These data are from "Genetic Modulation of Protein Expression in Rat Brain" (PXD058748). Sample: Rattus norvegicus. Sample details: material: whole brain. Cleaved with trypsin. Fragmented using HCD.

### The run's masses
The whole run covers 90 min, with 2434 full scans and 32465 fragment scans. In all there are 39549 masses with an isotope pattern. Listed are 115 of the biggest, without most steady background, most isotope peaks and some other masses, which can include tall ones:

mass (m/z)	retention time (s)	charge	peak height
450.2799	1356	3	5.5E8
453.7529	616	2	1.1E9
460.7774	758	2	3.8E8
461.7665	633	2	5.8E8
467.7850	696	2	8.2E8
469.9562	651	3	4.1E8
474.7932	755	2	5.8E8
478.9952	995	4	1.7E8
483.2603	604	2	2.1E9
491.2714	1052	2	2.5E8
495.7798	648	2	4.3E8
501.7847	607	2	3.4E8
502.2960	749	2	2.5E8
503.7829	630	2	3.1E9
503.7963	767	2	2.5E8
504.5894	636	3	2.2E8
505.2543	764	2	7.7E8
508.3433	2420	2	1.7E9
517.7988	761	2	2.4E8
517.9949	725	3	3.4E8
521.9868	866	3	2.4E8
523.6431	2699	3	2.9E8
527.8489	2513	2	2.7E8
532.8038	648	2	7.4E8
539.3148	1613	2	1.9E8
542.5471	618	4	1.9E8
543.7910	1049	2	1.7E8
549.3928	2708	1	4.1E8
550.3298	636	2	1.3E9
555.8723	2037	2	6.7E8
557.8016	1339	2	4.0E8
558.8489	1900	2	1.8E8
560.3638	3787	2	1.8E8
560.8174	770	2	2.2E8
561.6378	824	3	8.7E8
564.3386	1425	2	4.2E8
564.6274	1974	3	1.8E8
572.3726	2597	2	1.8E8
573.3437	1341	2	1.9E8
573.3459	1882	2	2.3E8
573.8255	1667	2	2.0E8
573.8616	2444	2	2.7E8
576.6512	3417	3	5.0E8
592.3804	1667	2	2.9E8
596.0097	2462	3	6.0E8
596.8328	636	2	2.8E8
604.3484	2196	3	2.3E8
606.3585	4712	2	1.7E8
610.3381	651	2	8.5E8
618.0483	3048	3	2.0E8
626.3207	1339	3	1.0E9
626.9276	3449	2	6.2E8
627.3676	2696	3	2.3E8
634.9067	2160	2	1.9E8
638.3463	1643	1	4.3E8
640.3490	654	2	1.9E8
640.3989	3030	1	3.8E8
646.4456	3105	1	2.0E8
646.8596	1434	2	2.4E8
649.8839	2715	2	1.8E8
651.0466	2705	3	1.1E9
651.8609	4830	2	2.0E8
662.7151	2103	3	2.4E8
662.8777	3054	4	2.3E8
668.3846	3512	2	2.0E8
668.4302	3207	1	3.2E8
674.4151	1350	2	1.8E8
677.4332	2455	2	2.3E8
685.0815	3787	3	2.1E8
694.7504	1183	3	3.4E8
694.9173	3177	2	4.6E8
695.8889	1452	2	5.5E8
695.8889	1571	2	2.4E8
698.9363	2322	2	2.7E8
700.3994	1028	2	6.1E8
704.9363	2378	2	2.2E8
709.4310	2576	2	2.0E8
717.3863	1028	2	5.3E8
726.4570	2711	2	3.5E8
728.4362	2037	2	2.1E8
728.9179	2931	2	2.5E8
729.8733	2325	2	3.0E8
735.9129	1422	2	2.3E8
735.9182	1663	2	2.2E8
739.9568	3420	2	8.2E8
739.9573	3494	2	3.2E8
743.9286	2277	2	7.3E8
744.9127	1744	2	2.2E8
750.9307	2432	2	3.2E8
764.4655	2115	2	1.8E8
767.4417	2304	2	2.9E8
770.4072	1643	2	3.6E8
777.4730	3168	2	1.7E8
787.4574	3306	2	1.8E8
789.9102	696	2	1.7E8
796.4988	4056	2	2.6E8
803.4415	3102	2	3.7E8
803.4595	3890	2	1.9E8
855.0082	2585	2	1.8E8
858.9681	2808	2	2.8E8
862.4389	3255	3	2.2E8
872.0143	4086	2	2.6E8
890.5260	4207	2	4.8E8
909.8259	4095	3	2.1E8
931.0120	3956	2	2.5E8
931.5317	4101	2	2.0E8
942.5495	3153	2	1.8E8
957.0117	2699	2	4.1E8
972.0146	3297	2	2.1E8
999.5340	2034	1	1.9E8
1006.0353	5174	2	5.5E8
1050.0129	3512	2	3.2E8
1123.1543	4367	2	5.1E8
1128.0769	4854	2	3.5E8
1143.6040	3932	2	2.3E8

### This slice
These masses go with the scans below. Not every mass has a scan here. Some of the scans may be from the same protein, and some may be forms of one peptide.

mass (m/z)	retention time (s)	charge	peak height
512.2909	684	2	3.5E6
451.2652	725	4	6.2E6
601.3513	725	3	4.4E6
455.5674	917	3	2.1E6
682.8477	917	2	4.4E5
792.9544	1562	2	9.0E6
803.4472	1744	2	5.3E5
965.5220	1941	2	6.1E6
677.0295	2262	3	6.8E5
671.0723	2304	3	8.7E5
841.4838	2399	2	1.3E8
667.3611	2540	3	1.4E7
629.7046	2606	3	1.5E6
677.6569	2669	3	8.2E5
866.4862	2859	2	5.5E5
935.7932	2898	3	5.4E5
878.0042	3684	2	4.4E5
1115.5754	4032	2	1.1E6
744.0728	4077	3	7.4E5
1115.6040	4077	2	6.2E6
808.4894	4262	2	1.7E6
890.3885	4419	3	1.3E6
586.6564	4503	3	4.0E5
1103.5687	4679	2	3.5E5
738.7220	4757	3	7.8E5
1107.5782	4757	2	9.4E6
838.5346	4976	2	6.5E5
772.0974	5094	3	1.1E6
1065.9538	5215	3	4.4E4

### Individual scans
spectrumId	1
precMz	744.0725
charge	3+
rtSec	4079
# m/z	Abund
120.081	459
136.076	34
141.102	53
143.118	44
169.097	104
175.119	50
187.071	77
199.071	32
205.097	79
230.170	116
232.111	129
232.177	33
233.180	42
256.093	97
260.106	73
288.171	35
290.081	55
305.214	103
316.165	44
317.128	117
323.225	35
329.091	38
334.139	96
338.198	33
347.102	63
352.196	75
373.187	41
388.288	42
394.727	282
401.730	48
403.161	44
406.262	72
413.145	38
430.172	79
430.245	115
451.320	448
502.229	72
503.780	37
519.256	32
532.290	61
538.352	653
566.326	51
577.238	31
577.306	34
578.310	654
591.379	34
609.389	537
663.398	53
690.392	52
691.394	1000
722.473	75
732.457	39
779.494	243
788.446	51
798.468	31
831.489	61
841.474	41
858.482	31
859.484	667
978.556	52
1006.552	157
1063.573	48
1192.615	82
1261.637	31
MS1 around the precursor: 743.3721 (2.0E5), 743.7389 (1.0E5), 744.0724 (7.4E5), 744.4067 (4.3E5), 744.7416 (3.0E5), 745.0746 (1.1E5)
Peptide call: [TMTpro]-TGDLPAFGEC[Carbamidomethyl]VGIASK[TMTpro]
ID confidence: 0.99
Ions assigned: 691.394 = b4, 859.484 = b6, 578.310 = b3, 538.352 = y2, 609.389 = y3, 120.081 = imm(F), 451.320 = y1, 779.494 = y5, 1006.552 = b7, 232.111 = int. C[Carbamidomethyl]V-CO, 317.128 = int. C[Carbamidomethyl]VG, 169.097 = int. PA, 305.214 = cleaved tag, 334.139 = int. FGE, 1192.615 = b9, 205.097 = int. FG, 187.071 = int. GE, 722.473 = y4, 260.106 = int. C[Carbamidomethyl]V, 406.262 = b1, 502.229 = int. PAFGE, 347.102 = int. GEC[Carbamidomethyl], 831.489 = a6, 290.081 = int. EC[Carbamidomethyl], 141.102 = int. PA-CO, 663.398 = a4, 978.556 = a7, 788.446 = b5, 1063.573 = b8, 316.165 = int. PAF, 373.187 = int. PAFG, 841.474 = b6-H2O, 329.091 = int. GEC[Carbamidomethyl]-H2O, 591.379 = y3-H2O

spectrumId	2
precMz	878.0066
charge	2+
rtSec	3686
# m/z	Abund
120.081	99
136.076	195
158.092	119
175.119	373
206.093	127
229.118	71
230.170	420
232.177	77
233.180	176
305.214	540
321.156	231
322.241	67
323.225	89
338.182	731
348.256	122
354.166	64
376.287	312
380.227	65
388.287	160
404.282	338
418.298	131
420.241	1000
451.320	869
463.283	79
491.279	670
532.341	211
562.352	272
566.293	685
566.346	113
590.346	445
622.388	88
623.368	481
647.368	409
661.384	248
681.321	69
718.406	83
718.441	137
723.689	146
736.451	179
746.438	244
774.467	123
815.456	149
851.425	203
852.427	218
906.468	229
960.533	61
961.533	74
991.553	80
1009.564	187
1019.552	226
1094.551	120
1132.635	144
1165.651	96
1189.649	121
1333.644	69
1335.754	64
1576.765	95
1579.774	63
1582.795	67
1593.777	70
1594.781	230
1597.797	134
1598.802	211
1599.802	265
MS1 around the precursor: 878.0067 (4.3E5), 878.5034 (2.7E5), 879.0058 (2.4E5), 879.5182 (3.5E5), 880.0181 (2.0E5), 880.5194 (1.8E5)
Peptide call: [TMTpro]-DAVGVC[Carbamidomethyl]LLGDK[TMTpro]
ID confidence: 0.90
Ions assigned: 420.241 = b1, 451.320 = y1, 491.279 = b2, 305.214 = cleaved tag, 623.368 = y3, 590.346 = b3, 647.368 = b4, 562.352 = a3, 746.438 = b5, 906.468 = b6, 1019.552 = b7, 1009.564 = y6, 736.451 = y4, 1132.635 = b8, 718.441 = y4-H2O, 1189.649 = b9, 566.346 = y2, 1165.651 = y8, 991.553 = y6-H2O, 463.283 = a2, 1335.754 = y10
Probably co-isolated: [TMTpro]-VQELEGLDVEYR (2+), giving 175.119 = y1, 338.182 = y2, 532.341 = b2, 566.293 = y4, 661.384 = b3, 681.321 = y5, 774.467 = b4, 851.425 = y7, 960.533 = b6

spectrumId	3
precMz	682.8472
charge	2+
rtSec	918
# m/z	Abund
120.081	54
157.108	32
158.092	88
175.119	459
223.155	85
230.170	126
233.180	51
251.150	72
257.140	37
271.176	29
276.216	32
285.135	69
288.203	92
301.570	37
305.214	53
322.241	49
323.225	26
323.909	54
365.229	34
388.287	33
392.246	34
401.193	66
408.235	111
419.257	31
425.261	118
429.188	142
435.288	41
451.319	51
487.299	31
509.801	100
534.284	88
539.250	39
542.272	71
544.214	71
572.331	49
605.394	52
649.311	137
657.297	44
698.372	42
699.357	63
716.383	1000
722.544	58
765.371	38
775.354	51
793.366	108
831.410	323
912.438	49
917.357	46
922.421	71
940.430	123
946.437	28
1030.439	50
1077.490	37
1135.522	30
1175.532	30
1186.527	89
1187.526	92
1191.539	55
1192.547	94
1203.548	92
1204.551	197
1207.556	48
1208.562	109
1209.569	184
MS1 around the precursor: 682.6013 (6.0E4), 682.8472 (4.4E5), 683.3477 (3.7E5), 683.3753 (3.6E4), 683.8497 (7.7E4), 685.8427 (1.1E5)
Peptide call: [TMTpro]-NDDGSFHIR
ID confidence: 0.99
Ions assigned: 716.383 = y6, 175.119 = y1, 831.410 = y7, 429.188 = int. GSFH, 649.311 = b3, 940.430 = b6, 425.261 = y3, 408.235 = y3-NH3, 793.366 = b5, 288.203 = y2, 158.092 = y1-NH3, 534.284 = b2, 223.155 = int. HI-CO, 251.150 = int. HI, 922.421 = b6-H2O, 285.135 = int. FH, 699.357 = y6-NH3, 120.081 = imm(F), 305.214 = cleaved tag, 775.354 = b5-H2O, 912.438 = a6, 572.331 = y4, 698.372 = y6-H2O, 539.250 = b7++, 765.371 = a5, 257.140 = int. FH-CO, 1077.490 = b7, 157.108 = y1-H2O, 419.257 = b1, 271.176 = y2-NH3, 946.437 = y8

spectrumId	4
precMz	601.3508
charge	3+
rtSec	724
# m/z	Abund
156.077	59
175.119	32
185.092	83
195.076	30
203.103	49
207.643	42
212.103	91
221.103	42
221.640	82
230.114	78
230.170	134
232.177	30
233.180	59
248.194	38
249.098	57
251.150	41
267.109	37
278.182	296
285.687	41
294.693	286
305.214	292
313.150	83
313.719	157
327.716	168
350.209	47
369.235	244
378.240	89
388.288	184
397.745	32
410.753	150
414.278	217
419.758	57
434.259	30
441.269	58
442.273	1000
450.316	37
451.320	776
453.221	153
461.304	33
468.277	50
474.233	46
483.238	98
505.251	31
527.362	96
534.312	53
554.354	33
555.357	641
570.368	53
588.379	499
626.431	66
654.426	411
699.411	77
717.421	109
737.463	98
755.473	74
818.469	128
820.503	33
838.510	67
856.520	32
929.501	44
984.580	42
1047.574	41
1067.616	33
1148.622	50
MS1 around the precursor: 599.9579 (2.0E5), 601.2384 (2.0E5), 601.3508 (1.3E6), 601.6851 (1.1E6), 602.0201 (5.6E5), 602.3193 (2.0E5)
Peptide call: [TMTpro]-HLVTTQTEHK[TMTpro]
ID confidence: 0.99
Ions assigned: 442.273 = b1, 451.320 = y1, 555.357 = b2, 588.379 = y2, 654.426 = b3, 278.182 = b2++, 305.214 = cleaved tag, 294.693 = y2++, 369.235 = b4-H2O++, 414.278 = a1, 327.716 = b3++, 818.469 = y4, 717.421 = y3, 737.463 = b4-H2O, 527.362 = a2, 212.103 = int. TQ-H2O, 378.240 = b4++, 185.092 = int. TT-H2O, 221.640 = b1++, 230.114 = int. TQ, 699.411 = y3-H2O, 755.473 = b4, 838.510 = b5-H2O, 626.431 = a3, 249.098 = int. EH-H2O, 419.758 = b5-H2O++, 570.368 = y2-H2O, 534.312 = b7-H2O++, 1148.622 = y7, 203.103 = int. TT, 350.209 = y3-H2O++, 929.501 = y5-NH3, 984.580 = b6, 1047.574 = y6, 267.109 = int. EH, 1067.616 = b7-H2O, 856.520 = b5

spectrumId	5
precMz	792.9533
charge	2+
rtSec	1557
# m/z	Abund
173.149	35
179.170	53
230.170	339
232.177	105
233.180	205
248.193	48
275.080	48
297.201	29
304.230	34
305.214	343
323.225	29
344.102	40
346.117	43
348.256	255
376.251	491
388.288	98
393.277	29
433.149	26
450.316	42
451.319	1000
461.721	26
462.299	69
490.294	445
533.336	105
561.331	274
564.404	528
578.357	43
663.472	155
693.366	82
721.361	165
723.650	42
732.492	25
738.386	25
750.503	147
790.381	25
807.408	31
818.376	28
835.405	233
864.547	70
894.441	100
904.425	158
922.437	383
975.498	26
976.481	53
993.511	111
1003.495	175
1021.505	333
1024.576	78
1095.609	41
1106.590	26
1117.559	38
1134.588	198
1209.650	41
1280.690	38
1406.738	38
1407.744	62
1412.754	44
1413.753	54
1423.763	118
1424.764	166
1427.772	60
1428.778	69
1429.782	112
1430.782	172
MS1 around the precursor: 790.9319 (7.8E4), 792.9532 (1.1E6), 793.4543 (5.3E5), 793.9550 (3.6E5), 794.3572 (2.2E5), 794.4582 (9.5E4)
Peptide call: [TMTpro]-ANAC[Carbamidomethyl]NSVIK[TMTpro]
ID confidence: 0.99
Ions assigned: 451.319 = y1, 564.404 = y2, 376.251 = b1, 490.294 = b2, 922.437 = b6, 305.214 = cleaved tag, 1021.505 = b7, 561.331 = b3, 348.256 = a1, 835.405 = b5, 1134.588 = b8, 1003.495 = b7-H2O, 721.361 = b4, 904.425 = b6-H2O, 663.472 = y3, 750.503 = y4, 993.511 = a7, 533.336 = a3, 894.441 = a6, 693.366 = a4, 1024.576 = y6, 864.547 = y5, 462.299 = a2, 275.080 = int. C[Carbamidomethyl]N, 346.117 = int. NAC[Carbamidomethyl], 1095.609 = y7, 1209.650 = y8, 1117.559 = b8-NH3, 807.408 = a5, 818.376 = b5-NH3, 1106.590 = a8, 433.149 = int. AC[Carbamidomethyl]NS, 732.492 = y4-H2O

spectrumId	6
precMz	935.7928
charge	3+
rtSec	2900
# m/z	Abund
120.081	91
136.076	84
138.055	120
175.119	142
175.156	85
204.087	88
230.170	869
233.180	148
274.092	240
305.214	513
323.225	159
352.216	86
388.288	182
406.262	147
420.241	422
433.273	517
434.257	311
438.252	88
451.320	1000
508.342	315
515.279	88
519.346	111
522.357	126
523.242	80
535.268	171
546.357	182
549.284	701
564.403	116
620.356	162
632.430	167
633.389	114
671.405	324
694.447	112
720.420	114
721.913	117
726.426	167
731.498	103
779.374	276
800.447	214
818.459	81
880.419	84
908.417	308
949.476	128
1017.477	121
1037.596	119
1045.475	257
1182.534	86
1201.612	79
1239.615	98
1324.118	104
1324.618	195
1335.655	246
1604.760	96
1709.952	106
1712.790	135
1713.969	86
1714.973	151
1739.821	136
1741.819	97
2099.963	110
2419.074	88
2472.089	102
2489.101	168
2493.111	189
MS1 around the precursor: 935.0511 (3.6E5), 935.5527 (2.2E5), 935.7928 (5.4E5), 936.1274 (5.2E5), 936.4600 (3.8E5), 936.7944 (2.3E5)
Peptide call: [TMTpro]-EDTEEHHLRDYFEEYGK[TMTpro]
ID confidence: 0.99
Ions assigned: 451.320 = y1, 549.284 = b2, 305.214 = cleaved tag, 671.405 = y3, 508.342 = y2, 434.257 = b1, 908.417 = b5, 779.374 = b4, 1045.475 = b6, 800.447 = y4, 406.262 = a1, 1712.790 = b11-NH3, 949.476 = y12++, 1017.477 = a6, 1239.615 = y7, 120.081 = imm(F), 1182.534 = b7, 136.076 = imm(Y), 880.419 = a5, 523.242 = b6++

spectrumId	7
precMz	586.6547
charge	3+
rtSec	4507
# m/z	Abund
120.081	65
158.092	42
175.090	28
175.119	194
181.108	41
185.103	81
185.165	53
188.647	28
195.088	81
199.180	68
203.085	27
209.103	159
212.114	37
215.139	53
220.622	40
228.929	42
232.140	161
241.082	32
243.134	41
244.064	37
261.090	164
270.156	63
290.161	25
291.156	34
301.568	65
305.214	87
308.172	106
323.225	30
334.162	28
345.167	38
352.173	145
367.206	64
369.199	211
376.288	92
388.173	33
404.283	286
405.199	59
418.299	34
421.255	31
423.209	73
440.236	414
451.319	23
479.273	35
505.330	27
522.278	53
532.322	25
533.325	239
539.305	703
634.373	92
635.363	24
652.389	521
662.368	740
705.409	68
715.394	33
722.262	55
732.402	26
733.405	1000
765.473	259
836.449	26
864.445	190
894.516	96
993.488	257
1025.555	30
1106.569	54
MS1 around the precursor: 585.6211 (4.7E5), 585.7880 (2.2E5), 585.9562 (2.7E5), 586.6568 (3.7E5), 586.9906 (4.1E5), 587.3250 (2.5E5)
Peptide call: [TMTpro]-VEEAMELIVAHGR
ID confidence: 0.99
Ions assigned: 733.405 = b4, 662.368 = b3, 539.305 = y5, 652.389 = y6, 440.236 = y4, 404.283 = b1, 765.473 = y7, 993.488 = b6, 533.325 = b2, 369.199 = y3, 175.119 = y1, 864.445 = b5, 261.090 = int. ME, 232.140 = y2, 209.103 = int. AH, 352.173 = y3-NH3, 308.172 = int. VAH, 894.516 = y8, 634.373 = a3, 376.288 = a1, 305.214 = cleaved tag, 185.103 = y3++, 195.088 = int. HG, 423.209 = y4-NH3, 705.409 = a4, 270.156 = y5++, 1106.569 = b7, 522.278 = y5-NH3, 215.139 = int. EL-CO, 158.092 = y1-NH3, 243.134 = int. EL, 181.108 = int. AH-CO, 220.622 = y4++, 715.394 = b4-H2O, 421.255 = int. IVAH, 1025.555 = y9, 175.090 = int. AM-CO, 505.330 = a2, 203.085 = int. AM, 836.449 = a5, 635.363 = y6-NH3

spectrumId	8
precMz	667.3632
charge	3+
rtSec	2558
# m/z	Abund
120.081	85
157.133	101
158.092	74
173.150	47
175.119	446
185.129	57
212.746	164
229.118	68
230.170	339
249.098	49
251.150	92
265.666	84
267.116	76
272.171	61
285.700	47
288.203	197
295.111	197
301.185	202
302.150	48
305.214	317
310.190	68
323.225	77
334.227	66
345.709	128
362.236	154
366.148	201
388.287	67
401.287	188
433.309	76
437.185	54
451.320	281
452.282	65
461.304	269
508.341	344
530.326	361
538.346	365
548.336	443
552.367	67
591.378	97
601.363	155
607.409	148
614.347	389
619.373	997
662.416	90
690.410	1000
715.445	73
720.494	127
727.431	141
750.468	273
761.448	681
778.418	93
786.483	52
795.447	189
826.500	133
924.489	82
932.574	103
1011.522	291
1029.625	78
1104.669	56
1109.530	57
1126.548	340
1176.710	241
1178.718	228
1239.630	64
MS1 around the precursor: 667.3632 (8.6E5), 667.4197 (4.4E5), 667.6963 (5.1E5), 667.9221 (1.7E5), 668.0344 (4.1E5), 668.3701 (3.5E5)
Peptide call: [TMTpro]-GVSAAAIDSEQEHLIR
ID confidence: 0.99
Ions assigned: 690.410 = b5, 619.373 = b4, 761.448 = b6, 175.119 = y1, 548.336 = b3, 538.346 = y4, 530.326 = b3-H2O, 1126.548 = y9, 305.214 = cleaved tag, 1011.522 = y8, 461.304 = b2, 288.203 = y2, 795.447 = y6, 401.287 = y3, 601.363 = b4-H2O, 362.236 = b1, 157.133 = int. AI-CO, 591.378 = a4, 778.418 = y6-NH3, 251.150 = int. HL, 662.416 = a5, 924.489 = y7, 433.309 = a2, 158.092 = y1-NH3, 229.118 = int. ID, 1239.630 = y10, 1109.530 = y9-NH3, 185.129 = int. AI

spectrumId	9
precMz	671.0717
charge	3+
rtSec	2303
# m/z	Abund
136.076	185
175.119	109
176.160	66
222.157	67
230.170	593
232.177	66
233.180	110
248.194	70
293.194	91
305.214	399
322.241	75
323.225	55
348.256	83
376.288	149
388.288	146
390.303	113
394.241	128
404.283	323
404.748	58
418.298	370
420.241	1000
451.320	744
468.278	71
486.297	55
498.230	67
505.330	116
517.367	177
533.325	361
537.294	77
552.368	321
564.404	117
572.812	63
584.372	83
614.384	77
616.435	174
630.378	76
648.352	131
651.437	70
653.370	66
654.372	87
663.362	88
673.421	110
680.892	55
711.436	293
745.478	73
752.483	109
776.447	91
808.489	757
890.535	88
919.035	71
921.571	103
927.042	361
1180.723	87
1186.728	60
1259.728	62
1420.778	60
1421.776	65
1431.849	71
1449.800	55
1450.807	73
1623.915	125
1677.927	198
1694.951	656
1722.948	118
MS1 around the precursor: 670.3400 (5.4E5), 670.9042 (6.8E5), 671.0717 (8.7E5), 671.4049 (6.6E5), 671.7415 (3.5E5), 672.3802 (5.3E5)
Peptide call: [TMTpro]-VLVERSAAETVTK[TMTpro]
ID confidence: 0.99
Ions assigned: 451.320 = y1, 305.214 = cleaved tag, 404.283 = b1, 552.368 = y2, 517.367 = b2, 616.435 = b3, 376.288 = a1, 752.483 = y4, 745.478 = b4, 651.437 = y3, 1259.728 = b9, 680.892 = b10++, 486.297 = b6-NH3++

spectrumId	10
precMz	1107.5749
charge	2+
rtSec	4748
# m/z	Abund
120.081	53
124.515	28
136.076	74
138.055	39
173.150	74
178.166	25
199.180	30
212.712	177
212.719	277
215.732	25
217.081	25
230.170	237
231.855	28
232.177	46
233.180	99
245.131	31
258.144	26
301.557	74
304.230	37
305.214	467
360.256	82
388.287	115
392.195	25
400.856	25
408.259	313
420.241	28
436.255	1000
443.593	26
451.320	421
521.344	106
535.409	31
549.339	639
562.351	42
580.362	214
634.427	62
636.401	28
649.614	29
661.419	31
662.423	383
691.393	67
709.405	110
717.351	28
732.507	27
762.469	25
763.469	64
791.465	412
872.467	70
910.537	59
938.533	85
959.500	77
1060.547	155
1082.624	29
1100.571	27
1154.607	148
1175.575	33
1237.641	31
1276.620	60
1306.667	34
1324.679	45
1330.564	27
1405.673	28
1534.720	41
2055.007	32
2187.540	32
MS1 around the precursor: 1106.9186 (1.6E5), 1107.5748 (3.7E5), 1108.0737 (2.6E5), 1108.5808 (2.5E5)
Peptide call: [TMTpro]-MLLEFTDTSYEEK[TMTpro]
ID confidence: 0.99
Ions assigned: 436.255 = b1, 549.339 = b2, 305.214 = cleaved tag, 451.320 = y1, 791.465 = b4, 662.423 = b3, 408.259 = a1, 580.362 = y2, 1060.547 = y6, 1154.607 = b7, 709.405 = y3, 521.344 = a2, 938.533 = b5, 959.500 = y5, 136.076 = imm(Y), 872.467 = y4, 691.393 = y3-H2O, 763.469 = a4, 634.427 = a3, 1276.620 = y8, 910.537 = a5, 120.081 = imm(F), 1324.679 = b9-H2O, 562.351 = y2-H2O, 1534.720 = y10-H2O, 1175.575 = y7, 1237.641 = b8-H2O, 1405.673 = y9-H2O, 217.081 = int. TD

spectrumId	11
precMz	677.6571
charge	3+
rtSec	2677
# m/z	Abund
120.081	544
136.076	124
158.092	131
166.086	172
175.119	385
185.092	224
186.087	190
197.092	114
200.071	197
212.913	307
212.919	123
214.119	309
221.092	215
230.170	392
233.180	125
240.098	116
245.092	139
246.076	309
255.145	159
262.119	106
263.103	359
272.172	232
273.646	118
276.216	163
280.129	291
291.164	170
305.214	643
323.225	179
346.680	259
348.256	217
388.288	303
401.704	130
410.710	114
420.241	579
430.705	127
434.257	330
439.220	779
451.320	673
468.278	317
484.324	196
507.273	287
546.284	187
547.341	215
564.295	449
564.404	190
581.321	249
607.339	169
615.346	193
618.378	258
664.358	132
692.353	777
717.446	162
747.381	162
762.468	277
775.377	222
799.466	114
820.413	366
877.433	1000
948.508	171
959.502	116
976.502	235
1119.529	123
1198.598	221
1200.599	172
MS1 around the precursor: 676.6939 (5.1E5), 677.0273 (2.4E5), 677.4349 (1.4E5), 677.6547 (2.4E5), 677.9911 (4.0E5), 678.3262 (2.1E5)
Peptide call: [TMTpro]-YFC[Carbamidomethyl]HC[Carbamidomethyl]C[Carbamidomethyl]SVEIVPR
ID confidence: 0.99
Ions assigned: 305.214 = cleaved tag, 120.081 = imm(F), 175.119 = y1, 468.278 = b1, 272.172 = y2, 775.377 = b3, 484.324 = y4, 615.346 = b2, 747.381 = a3, 255.145 = y2-NH3, 158.092 = y1-NH3, 136.076 = imm(Y), 1119.529 = y9, 959.502 = y8, 799.466 = y7

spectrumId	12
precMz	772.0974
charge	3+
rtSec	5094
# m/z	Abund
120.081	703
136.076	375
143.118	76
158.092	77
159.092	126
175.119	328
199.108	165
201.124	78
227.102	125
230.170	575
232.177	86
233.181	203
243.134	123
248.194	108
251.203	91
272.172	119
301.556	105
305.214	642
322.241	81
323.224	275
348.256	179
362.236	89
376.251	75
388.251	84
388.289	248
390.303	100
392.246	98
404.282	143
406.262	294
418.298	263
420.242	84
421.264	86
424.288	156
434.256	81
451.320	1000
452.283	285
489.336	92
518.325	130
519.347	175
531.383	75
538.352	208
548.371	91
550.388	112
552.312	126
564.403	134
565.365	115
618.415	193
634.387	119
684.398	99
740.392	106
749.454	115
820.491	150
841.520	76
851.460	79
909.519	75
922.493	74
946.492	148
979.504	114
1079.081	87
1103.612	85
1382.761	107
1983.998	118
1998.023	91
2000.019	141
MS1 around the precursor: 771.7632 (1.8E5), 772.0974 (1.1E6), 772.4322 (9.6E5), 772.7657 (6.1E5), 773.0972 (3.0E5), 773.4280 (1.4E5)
Peptide call: [TMTpro]-TLVMAIYDFDRFSK[TMTpro]
ID confidence: 0.98
Ions assigned: 451.320 = y1, 120.081 = imm(F), 305.214 = cleaved tag, 136.076 = imm(Y), 406.262 = b1, 538.352 = y2, 618.415 = b3, 519.347 = b2, 820.491 = b5, 946.492 = y13-NH3++, 552.312 = y6++, 749.454 = b4, 421.264 = y4++, 1103.612 = y6, 841.520 = y4

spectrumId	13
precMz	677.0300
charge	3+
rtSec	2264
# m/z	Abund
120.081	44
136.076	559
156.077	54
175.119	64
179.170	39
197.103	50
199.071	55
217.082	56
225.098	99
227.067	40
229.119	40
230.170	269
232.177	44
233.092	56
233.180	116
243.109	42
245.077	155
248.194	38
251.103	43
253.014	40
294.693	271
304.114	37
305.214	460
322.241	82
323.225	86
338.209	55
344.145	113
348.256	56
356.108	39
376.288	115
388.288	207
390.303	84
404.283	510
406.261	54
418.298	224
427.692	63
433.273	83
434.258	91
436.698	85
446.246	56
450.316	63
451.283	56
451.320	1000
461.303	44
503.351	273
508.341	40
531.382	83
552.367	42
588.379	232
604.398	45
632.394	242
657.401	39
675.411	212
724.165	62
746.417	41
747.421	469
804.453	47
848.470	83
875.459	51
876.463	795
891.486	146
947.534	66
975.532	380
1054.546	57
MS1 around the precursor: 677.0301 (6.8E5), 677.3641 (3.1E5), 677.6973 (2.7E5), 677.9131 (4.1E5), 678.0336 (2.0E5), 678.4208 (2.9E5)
Peptide call: [TMTpro]-VVEDEVYSESHK[TMTpro]
ID confidence: 0.99
Ions assigned: 451.320 = y1, 876.463 = b5, 136.076 = imm(Y), 404.283 = b1, 747.421 = b4, 305.214 = cleaved tag, 975.532 = b6, 503.351 = b2, 294.693 = y2++, 632.394 = b3, 588.379 = y2, 675.411 = y3, 245.077 = int. ED, 891.486 = y5, 376.288 = a1, 344.145 = int. VED, 225.098 = int. SH, 848.470 = a5, 947.534 = a6, 1054.546 = y6, 217.082 = int. SE, 446.246 = y5++, 233.092 = int. YS-H2O, 199.071 = int. SE-H2O, 338.209 = y3++, 197.103 = int. SH-CO, 804.453 = y4, 604.398 = a3, 251.103 = int. YS, 229.119 = int. VE, 227.067 = int. ED-H2O, 657.401 = y3-H2O, 304.114 = int. SES

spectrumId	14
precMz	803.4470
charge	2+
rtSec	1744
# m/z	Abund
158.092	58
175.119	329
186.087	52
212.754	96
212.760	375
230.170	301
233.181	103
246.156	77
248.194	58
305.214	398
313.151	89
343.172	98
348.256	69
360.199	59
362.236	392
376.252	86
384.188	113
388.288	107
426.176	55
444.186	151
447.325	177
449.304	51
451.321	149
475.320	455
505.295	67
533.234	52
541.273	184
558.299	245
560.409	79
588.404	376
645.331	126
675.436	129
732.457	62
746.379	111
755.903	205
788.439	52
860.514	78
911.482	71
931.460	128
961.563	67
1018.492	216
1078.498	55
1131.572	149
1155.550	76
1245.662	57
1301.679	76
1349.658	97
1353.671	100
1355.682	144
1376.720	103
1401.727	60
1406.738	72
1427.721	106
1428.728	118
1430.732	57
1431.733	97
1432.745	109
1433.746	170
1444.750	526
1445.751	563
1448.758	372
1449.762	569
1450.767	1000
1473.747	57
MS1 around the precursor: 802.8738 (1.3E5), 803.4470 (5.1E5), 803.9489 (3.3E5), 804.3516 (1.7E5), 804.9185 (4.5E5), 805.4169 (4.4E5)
Peptide call: [TMTpro]-GLLSGQTSPTNAR
ID confidence: 0.99
Ions assigned: 475.320 = b2, 305.214 = cleaved tag, 362.236 = b1, 588.404 = b3, 175.119 = y1, 558.299 = y5, 1018.492 = y10, 541.273 = y5-NH3, 447.325 = a2, 1131.572 = y11, 675.436 = b4, 931.460 = y9, 645.331 = y6, 384.188 = int. PTNA, 746.379 = y7, 343.172 = y3-NH3, 313.151 = int. PTN, 560.409 = a3, 860.514 = b6, 246.156 = y2, 961.563 = b7, 732.457 = b5, 360.199 = y3, 158.092 = y1-NH3

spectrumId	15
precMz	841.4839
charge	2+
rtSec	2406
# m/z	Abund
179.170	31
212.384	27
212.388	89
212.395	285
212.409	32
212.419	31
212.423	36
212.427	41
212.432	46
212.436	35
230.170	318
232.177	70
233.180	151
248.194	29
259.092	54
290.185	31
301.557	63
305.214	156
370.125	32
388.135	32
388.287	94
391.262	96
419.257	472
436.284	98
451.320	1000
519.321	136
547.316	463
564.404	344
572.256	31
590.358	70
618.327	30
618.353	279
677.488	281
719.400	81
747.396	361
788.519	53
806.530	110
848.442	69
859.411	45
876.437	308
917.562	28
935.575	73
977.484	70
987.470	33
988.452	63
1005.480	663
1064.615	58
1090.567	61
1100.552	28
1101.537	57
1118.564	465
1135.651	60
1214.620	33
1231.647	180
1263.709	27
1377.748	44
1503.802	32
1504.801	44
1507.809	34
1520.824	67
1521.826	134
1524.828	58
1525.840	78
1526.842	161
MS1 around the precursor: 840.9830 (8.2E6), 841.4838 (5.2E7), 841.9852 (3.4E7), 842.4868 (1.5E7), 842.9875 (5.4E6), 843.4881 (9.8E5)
Peptide call: [TMTpro]-NQAEEELIK[TMTpro]
ID confidence: 0.99
Ions assigned: 451.320 = y1, 1005.480 = b6, 419.257 = b1, 1118.564 = b7, 547.316 = b2, 747.396 = b4, 564.404 = y2, 876.437 = b5, 677.488 = y3, 618.353 = b3, 1231.647 = b8, 305.214 = cleaved tag, 519.321 = a2, 806.530 = y4, 391.262 = a1, 719.400 = a4, 935.575 = y5, 977.484 = a6, 590.358 = a3, 848.442 = a5, 988.452 = b6-NH3, 1090.567 = a7, 1135.651 = y7, 1064.615 = y6, 1101.537 = b7-NH3, 259.092 = int. EE, 788.519 = y4-H2O, 859.411 = b5-NH3, 987.470 = b6-H2O, 1214.620 = b8-NH3, 370.125 = int. EEE-H2O, 388.135 = int. EEE, 1100.552 = b7-H2O, 917.562 = y5-H2O, 1263.709 = y8

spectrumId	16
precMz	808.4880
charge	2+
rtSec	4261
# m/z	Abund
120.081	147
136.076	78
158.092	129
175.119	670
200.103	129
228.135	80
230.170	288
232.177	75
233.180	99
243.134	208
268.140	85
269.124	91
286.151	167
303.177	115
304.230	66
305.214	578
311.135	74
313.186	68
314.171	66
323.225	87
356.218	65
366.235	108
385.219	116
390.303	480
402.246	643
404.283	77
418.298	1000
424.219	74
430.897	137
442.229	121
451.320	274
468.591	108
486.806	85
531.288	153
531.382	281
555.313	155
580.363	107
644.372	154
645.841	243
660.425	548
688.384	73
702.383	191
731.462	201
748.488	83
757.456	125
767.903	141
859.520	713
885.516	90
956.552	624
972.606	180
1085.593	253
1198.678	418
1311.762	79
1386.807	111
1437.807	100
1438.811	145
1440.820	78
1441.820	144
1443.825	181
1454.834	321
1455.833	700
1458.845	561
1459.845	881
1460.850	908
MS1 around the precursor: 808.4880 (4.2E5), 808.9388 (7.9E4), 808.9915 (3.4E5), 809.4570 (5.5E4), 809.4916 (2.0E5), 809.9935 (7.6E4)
Peptide call: [TMTpro]-LLEAQILEVQR
ID confidence: 0.99
Ions assigned: 418.298 = b1, 859.520 = b5, 175.119 = y1, 402.246 = y3, 956.552 = y8, 305.214 = cleaved tag, 660.425 = b3, 390.303 = a1, 1198.678 = y10, 531.382 = b2, 1085.593 = y9, 243.134 = int. LE, 731.462 = b4, 972.606 = b6, 286.151 = y2-NH3, 644.372 = y5, 531.288 = y4, 158.092 = y1-NH3, 200.103 = int. AQ, 757.456 = y6, 442.229 = int. LEAQ, 385.219 = y3-NH3, 303.177 = y2, 885.516 = y7, 228.135 = int. VQ, 313.186 = int. AQI, 314.171 = int. LEA, 356.218 = int. ILE

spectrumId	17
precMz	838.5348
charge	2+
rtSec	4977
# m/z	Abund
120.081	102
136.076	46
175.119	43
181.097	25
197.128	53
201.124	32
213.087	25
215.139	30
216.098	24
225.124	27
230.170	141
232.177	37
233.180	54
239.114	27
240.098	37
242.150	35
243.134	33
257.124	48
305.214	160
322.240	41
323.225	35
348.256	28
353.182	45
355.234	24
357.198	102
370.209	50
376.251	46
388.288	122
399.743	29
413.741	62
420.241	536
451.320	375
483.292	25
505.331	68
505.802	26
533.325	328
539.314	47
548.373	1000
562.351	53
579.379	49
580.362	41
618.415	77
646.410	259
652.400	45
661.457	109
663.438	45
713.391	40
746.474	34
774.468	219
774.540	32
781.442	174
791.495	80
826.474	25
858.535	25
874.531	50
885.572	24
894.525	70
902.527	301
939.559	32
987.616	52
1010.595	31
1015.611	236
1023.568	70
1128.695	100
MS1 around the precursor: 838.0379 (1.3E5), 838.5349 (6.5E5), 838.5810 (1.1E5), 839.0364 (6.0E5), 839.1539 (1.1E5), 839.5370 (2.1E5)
Peptide call: [TMTpro]-DLLQQLLPK[TMTpro]
ID confidence: 0.99
Ions assigned: 548.373 = y2, 420.241 = b1, 451.320 = y1, 533.325 = b2, 902.527 = b5, 646.410 = b3, 1015.611 = b6, 774.468 = b4, 305.214 = cleaved tag, 661.457 = y3, 1128.695 = b7, 618.415 = a3, 505.331 = a2, 987.616 = a6, 370.209 = int. LQQ, 874.531 = a5, 257.124 = int. QQ, 242.150 = int. LQ, 746.474 = a4, 774.540 = y4, 483.292 = int. LLQQ, 885.572 = y5-NH3, 355.234 = int. LLQ

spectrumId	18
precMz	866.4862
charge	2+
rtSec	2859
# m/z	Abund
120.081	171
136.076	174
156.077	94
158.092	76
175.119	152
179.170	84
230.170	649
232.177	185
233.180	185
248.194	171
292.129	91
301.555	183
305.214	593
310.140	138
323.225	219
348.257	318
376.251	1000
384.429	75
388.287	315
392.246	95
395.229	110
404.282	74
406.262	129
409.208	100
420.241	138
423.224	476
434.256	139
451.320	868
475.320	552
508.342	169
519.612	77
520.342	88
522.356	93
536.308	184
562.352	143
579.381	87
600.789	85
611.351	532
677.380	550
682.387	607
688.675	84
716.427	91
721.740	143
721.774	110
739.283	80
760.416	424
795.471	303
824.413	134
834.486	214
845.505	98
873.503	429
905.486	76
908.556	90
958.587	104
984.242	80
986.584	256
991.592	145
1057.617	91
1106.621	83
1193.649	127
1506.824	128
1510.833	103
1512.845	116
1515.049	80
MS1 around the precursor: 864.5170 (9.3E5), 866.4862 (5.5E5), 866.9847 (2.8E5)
Peptide call: [TMTpro]-AVSDM[Oxidation]LIAC[Carbamidomethyl]K[TMTpro]
ID confidence: 0.99
Ions assigned: 376.251 = b1, 451.320 = y1, 682.387 = y3, 305.214 = cleaved tag, 475.320 = b2, 677.380 = b4, 611.351 = y2, 873.503 = b6-CH4SO, 760.416 = b5-CH4SO, 348.257 = a1, 795.471 = y4, 986.584 = b7-CH4SO, 834.486 = p-CH4SO++, 991.592 = y6-CH4SO, 562.352 = b3, 824.413 = b5, 1193.649 = y8-CH4SO, 1057.617 = b8-CH4SO, 908.556 = y5, 1106.621 = y7-CH4SO

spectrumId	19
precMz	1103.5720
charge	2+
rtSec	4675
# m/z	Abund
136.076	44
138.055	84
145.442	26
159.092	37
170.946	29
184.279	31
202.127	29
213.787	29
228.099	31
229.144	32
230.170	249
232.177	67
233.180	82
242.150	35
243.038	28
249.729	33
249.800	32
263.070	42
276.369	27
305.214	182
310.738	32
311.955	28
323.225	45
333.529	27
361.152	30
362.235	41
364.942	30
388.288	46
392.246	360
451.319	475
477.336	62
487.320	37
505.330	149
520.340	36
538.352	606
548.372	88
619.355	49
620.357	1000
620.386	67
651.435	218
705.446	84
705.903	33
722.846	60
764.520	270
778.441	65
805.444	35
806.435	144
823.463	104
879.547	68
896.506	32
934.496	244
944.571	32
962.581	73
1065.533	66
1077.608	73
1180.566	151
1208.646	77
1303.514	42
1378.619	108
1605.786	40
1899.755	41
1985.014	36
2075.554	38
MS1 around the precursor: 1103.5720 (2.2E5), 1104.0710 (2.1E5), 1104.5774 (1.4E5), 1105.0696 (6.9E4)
Peptide call: [TMTpro]-SLDWQMDM[Oxidation]DLLSK[TMTpro]
ID confidence: 0.99
Ions assigned: 620.357 = b3, 538.352 = y2, 451.319 = y1, 392.246 = b1, 764.520 = y4, 934.496 = b5, 651.435 = y3, 305.214 = cleaved tag, 1180.566 = b7, 505.330 = b2, 806.435 = b4, 1378.619 = b9-CH4SO, 1208.646 = y8-CH4SO, 962.581 = y6-CH4SO, 1077.608 = y7-CH4SO, 879.547 = y5, 1065.533 = b6, 778.441 = a4, 477.336 = a2, 263.070 = int. DM[Oxidation], 159.092 = imm(W), 487.320 = b2-H2O, 520.340 = y2-H2O

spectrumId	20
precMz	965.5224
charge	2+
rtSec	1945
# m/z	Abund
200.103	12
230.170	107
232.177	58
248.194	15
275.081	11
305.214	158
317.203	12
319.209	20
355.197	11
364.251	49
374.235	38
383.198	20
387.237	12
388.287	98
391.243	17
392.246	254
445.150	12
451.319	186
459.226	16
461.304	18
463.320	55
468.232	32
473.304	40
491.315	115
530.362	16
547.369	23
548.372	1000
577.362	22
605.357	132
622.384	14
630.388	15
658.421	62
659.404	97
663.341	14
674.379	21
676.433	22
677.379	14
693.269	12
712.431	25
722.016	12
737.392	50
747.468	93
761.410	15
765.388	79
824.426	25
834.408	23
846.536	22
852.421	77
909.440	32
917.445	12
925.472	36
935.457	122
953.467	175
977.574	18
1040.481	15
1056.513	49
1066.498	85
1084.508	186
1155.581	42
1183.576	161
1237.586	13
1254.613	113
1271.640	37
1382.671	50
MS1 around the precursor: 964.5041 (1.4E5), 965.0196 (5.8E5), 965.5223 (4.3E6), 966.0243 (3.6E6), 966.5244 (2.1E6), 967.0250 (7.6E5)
Peptide call: [TMTpro]-SVNC[Carbamidomethyl]STMVAQPK[TMTpro]
ID confidence: 0.99
Ions assigned: 548.372 = y2, 392.246 = b1, 451.319 = y1, 1084.508 = b7, 953.467 = b6, 1183.576 = b8, 305.214 = cleaved tag, 605.357 = b3, 935.457 = b6-H2O, 491.315 = b2, 1254.613 = b9, 659.404 = y3-NH3, 747.468 = y4, 1066.498 = b7-H2O, 765.388 = b4, 852.421 = b5, 658.421 = y3-H2O, 463.320 = a2, 737.392 = a4, 1382.671 = b10, 1056.513 = a7, 364.251 = a1, 1155.581 = a8, 473.304 = b2-H2O, 925.472 = a6, 824.426 = a5, 834.408 = b5-H2O, 846.536 = y5, 676.433 = y3, 577.362 = a3, 977.574 = y6, 530.362 = y2-H2O, 663.341 = y9++, 1237.586 = b9-NH3, 200.103 = int. AQ, 275.081 = int. NC[Carbamidomethyl]

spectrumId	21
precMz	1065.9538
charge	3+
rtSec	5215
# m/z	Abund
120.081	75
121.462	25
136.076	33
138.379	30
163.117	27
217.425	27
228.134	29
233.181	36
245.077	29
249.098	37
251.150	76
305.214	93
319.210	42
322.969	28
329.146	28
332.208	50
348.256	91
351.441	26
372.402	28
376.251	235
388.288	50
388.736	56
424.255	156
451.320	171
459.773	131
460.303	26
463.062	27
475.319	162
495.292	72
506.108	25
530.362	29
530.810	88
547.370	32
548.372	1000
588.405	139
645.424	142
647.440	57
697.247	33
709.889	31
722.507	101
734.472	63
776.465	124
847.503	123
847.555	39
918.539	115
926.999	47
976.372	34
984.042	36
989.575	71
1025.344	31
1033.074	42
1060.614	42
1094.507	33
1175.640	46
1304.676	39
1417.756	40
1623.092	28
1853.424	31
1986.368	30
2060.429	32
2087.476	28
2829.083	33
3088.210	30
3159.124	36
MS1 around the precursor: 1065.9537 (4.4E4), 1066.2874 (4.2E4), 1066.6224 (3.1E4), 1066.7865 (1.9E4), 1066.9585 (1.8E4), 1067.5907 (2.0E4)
Peptide call: [TMTpro]-AVLGMAAAADELLGQHLVQGVISVPK[TMTpro]
ID confidence: 0.99
Ions assigned: 548.372 = y2, 376.251 = b1, 451.320 = y1, 475.319 = b2, 645.424 = b4, 588.405 = b3, 776.465 = b5, 847.503 = b6, 918.539 = b7, 305.214 = cleaved tag, 348.256 = a1, 251.150 = int. HL, 989.575 = b8, 734.472 = y4, 647.440 = y3, 926.999 = b16++, 1175.640 = b10, 1033.074 = b18++, 1060.614 = b9, 1417.756 = b12, 847.555 = y5, 1304.676 = b11, 530.362 = y2-H2O, 228.134 = int. VQ, 245.077 = int. DE, 329.146 = int. AAAD

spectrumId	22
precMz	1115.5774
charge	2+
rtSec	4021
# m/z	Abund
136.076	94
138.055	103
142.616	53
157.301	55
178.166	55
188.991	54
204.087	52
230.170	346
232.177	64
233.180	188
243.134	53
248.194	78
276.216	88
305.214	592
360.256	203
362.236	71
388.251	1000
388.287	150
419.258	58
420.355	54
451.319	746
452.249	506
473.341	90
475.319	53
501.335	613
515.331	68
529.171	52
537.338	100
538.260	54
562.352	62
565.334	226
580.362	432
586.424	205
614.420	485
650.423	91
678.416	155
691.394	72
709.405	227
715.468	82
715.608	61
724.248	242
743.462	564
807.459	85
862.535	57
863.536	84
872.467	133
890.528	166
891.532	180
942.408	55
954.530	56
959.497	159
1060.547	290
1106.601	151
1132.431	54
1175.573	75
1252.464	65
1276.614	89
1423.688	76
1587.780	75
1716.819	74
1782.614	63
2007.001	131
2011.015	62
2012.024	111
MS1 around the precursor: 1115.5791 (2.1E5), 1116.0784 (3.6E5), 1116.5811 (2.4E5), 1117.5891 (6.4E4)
Against scan 10, the neutral mass is about 16.00 Da heavier. The peaks in common include scan 10's y1, y2, y3, y4, y5, y6, y7 and y8. Moved by the same mass: scan 10's b1 to 452.249, b2 to 565.334, b3 to 678.416, b4 to 807.459, b5 to 954.530.
Peptide call: [TMTpro]-M[Oxidation]LLEFTDTSYEEK[TMTpro]
ID confidence: 0.99
Ions assigned: 451.319 = y1, 501.335 = b2-CH4SO, 305.214 = cleaved tag, 743.462 = b4-CH4SO, 452.249 = b1, 614.420 = b3-CH4SO, 580.362 = y2, 1060.547 = y6, 709.405 = y3, 565.334 = b2, 891.532 = b5-CH4SO M+1, 890.528 = b5-CH4SO, 959.497 = y5, 678.416 = b3, 1106.601 = b7-CH4SO, 872.467 = y4, 537.338 = a2, 136.076 = imm(Y), 650.423 = a3, 1276.614 = y8, 807.459 = b4, 1423.688 = y9, 1175.573 = y7, 691.394 = y3-H2O, 562.352 = y2-H2O, 954.530 = b5

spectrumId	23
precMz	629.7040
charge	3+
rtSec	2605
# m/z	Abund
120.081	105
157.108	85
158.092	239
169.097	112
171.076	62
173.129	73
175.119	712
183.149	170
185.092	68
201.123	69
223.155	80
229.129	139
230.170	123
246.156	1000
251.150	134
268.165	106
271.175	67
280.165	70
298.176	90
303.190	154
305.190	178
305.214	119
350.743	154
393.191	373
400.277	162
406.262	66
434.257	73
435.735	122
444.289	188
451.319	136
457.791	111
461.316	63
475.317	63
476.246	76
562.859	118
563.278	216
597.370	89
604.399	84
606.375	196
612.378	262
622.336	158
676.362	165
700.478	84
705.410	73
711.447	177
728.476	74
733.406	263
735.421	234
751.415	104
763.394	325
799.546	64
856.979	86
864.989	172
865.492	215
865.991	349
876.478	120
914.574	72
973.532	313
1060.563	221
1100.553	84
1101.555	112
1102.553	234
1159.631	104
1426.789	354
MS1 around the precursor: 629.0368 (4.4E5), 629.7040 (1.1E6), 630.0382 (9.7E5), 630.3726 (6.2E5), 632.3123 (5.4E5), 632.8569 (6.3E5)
Peptide call: [TMTpro]-RPAVVSPLSLSTEAR
ID confidence: 0.99
Ions assigned: 246.156 = y2, 175.119 = y1, 1426.789 = y14, 763.394 = y7, 973.532 = y9, 612.378 = b3-NH3, 158.092 = y1-NH3, 1060.563 = y10, 563.278 = y5, 606.375 = b9++, 711.447 = b4-NH3, 676.362 = y6, 229.129 = y2-NH3, 876.478 = y8, 305.214 = cleaved tag, 562.859 = b8++, 169.097 = int. PA, 457.791 = b6++, 268.165 = int. PAV, 1159.631 = y11, 298.176 = int. SPL, 597.370 = b9-H2O++, 157.108 = y1-H2O, 700.478 = a4, 476.246 = y4, 728.476 = b4, 173.129 = int. LS-CO, 914.574 = b6, 280.165 = int. SPL-H2O, 201.123 = int. LS, 185.092 = int. SP, 271.175 = b2-NH3++, 461.316 = b1

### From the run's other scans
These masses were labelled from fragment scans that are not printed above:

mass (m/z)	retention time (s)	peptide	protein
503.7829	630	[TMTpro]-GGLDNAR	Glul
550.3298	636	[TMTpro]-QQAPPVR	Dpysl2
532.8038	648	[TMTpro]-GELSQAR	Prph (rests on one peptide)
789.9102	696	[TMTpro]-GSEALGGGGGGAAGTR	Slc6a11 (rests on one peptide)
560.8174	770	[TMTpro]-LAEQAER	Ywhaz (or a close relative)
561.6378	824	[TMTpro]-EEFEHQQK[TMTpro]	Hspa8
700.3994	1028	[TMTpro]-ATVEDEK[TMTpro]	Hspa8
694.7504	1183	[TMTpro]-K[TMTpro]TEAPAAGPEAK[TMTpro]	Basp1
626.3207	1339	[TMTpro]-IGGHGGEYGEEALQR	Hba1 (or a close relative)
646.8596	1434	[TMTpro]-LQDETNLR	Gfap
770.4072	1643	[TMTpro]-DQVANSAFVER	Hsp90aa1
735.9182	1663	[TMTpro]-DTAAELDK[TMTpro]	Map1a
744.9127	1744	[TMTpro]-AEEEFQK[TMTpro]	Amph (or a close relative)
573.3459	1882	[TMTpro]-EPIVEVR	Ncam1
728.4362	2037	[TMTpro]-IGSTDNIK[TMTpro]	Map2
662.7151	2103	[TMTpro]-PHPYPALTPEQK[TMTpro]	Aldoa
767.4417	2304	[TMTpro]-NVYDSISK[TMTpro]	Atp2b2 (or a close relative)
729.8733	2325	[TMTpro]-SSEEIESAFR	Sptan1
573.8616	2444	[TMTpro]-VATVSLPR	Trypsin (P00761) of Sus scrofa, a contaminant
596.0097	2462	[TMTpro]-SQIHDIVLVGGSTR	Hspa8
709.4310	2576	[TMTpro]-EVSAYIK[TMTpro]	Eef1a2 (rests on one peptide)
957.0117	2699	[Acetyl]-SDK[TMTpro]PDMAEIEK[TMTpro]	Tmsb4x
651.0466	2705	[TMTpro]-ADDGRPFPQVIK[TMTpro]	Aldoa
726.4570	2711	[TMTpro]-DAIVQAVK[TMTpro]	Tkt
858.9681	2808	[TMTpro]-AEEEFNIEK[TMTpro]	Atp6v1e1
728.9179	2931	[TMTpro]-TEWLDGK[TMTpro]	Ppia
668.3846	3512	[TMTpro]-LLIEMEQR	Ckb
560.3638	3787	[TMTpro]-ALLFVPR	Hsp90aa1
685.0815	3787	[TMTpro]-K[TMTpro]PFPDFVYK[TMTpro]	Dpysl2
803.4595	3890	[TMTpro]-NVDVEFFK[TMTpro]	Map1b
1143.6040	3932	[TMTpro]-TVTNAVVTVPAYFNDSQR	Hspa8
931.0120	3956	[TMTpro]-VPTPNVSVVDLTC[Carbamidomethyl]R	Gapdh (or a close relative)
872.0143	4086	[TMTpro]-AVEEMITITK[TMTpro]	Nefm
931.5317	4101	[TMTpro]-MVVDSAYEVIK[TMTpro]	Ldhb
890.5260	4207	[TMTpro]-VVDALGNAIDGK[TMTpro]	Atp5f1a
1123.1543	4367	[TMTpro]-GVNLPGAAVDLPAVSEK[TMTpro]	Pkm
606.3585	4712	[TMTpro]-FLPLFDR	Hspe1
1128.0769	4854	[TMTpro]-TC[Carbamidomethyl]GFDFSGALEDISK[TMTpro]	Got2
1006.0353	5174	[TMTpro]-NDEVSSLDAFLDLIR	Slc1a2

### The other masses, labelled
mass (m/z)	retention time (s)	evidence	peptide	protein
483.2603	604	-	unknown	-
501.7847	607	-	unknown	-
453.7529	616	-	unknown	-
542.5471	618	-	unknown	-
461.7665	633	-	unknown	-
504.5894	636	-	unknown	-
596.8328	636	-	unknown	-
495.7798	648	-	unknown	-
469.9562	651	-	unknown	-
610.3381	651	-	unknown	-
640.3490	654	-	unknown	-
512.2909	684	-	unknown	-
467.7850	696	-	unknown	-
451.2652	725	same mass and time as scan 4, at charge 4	[TMTpro]-HLVTTQTEHK[TMTpro]	Nfs1
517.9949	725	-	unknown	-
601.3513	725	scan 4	[TMTpro]-HLVTTQTEHK[TMTpro]	Nfs1
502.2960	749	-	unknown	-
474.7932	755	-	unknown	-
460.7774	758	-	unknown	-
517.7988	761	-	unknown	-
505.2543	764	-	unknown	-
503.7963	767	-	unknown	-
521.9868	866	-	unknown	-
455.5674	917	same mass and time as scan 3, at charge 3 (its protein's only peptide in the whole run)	[TMTpro]-NDDGSFHIR	Bltp3b (rests on one peptide)
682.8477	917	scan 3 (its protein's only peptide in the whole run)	[TMTpro]-NDDGSFHIR	Bltp3b (rests on one peptide)
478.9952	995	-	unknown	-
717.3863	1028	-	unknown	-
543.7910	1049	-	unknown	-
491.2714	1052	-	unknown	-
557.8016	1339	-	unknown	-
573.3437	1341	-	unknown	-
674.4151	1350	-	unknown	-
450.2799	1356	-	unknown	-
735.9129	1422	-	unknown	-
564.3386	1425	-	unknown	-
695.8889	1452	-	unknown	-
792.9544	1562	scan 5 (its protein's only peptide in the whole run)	[TMTpro]-ANAC[Carbamidomethyl]NSVIK[TMTpro]	Atp2a2 (rests on one peptide)
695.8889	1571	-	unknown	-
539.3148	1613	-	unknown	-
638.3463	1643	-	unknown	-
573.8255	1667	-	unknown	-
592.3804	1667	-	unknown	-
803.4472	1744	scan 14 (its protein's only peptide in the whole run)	[TMTpro]-GLLSGQTSPTNAR	Borcs5 (rests on one peptide)
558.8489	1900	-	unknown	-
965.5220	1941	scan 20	[TMTpro]-SVNC[Carbamidomethyl]STMVAQPK[TMTpro]	Septin7
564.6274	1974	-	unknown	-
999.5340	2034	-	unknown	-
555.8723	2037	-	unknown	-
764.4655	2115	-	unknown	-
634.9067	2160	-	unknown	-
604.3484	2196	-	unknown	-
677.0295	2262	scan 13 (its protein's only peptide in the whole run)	[TMTpro]-VVEDEVYSESHK[TMTpro]	Rcc1l (rests on one peptide)
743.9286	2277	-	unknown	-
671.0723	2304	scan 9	[TMTpro]-VLVERSAAETVTK[TMTpro]	Hspe1
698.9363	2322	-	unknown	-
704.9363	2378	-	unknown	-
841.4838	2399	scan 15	[TMTpro]-NQAEEELIK[TMTpro]	Bin1
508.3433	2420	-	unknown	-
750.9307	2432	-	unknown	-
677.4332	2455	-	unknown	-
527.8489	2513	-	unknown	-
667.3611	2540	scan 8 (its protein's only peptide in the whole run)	[TMTpro]-GVSAAAIDSEQEHLIR	Abca7 (rests on one peptide)
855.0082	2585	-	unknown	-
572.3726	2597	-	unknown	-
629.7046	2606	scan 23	[TMTpro]-RPAVVSPLSLSTEAR	Crtc1
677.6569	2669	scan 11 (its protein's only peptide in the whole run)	[TMTpro]-YFC[Carbamidomethyl]HC[Carbamidomethyl]C[Carbamidomethyl]SVEIVPR	Rnf126 (rests on one peptide)
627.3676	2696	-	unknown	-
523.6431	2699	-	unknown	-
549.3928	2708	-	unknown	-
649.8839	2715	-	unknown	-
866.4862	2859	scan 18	[TMTpro]-AVSDM[Oxidation]LIAC[Carbamidomethyl]K[TMTpro]	Tln2
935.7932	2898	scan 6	[TMTpro]-EDTEEHHLRDYFEEYGK[TMTpro]	Hnrnpa2b1
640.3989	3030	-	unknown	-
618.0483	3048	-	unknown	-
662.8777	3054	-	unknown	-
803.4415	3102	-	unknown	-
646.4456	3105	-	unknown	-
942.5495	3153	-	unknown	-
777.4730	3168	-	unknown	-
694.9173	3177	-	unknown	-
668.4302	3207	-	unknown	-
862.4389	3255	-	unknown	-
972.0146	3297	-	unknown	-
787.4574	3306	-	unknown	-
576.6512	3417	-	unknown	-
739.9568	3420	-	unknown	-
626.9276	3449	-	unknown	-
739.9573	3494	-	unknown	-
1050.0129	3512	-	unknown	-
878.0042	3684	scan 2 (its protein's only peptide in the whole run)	[TMTpro]-DAVGVC[Carbamidomethyl]LLGDK[TMTpro]	Klhl5 (rests on one peptide)
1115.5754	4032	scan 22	[TMTpro]-M[Oxidation]LLEFTDTSYEEK[TMTpro]	Gstm5
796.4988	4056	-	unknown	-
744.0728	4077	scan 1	[TMTpro]-TGDLPAFGEC[Carbamidomethyl]VGIASK[TMTpro]	Tln2
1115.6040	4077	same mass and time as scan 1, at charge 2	[TMTpro]-TGDLPAFGEC[Carbamidomethyl]VGIASK[TMTpro]	Tln2
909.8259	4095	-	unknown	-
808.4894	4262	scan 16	[TMTpro]-LLEAQILEVQR	Gcc2
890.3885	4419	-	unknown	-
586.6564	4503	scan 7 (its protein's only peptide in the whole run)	[TMTpro]-VEEAMELIVAHGR	Ubr5 (rests on one peptide)
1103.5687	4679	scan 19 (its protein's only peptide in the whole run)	[TMTpro]-SLDWQMDM[Oxidation]DLLSK[TMTpro]	Psmd6 (rests on one peptide)
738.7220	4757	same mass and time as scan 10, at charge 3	[TMTpro]-MLLEFTDTSYEEK[TMTpro]	Gstm5
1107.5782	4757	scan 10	[TMTpro]-MLLEFTDTSYEEK[TMTpro]	Gstm5
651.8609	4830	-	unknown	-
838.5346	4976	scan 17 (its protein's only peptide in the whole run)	[TMTpro]-DLLQQLLPK[TMTpro]	Gtf2h1 (rests on one peptide)
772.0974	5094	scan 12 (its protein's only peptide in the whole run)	[TMTpro]-TLVMAIYDFDRFSK[TMTpro]	Syt2 (rests on one peptide)
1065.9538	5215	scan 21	[TMTpro]-AVLGMAAAADELLGQHLVQGVISVPK[TMTpro]	Glyctk

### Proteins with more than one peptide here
- Scans 1 and 18: 2 peptides of Talin 2 (Tln2, D3ZA84). These scans cover residues 1420-1435 and 2214-2223 of its 2559 residues.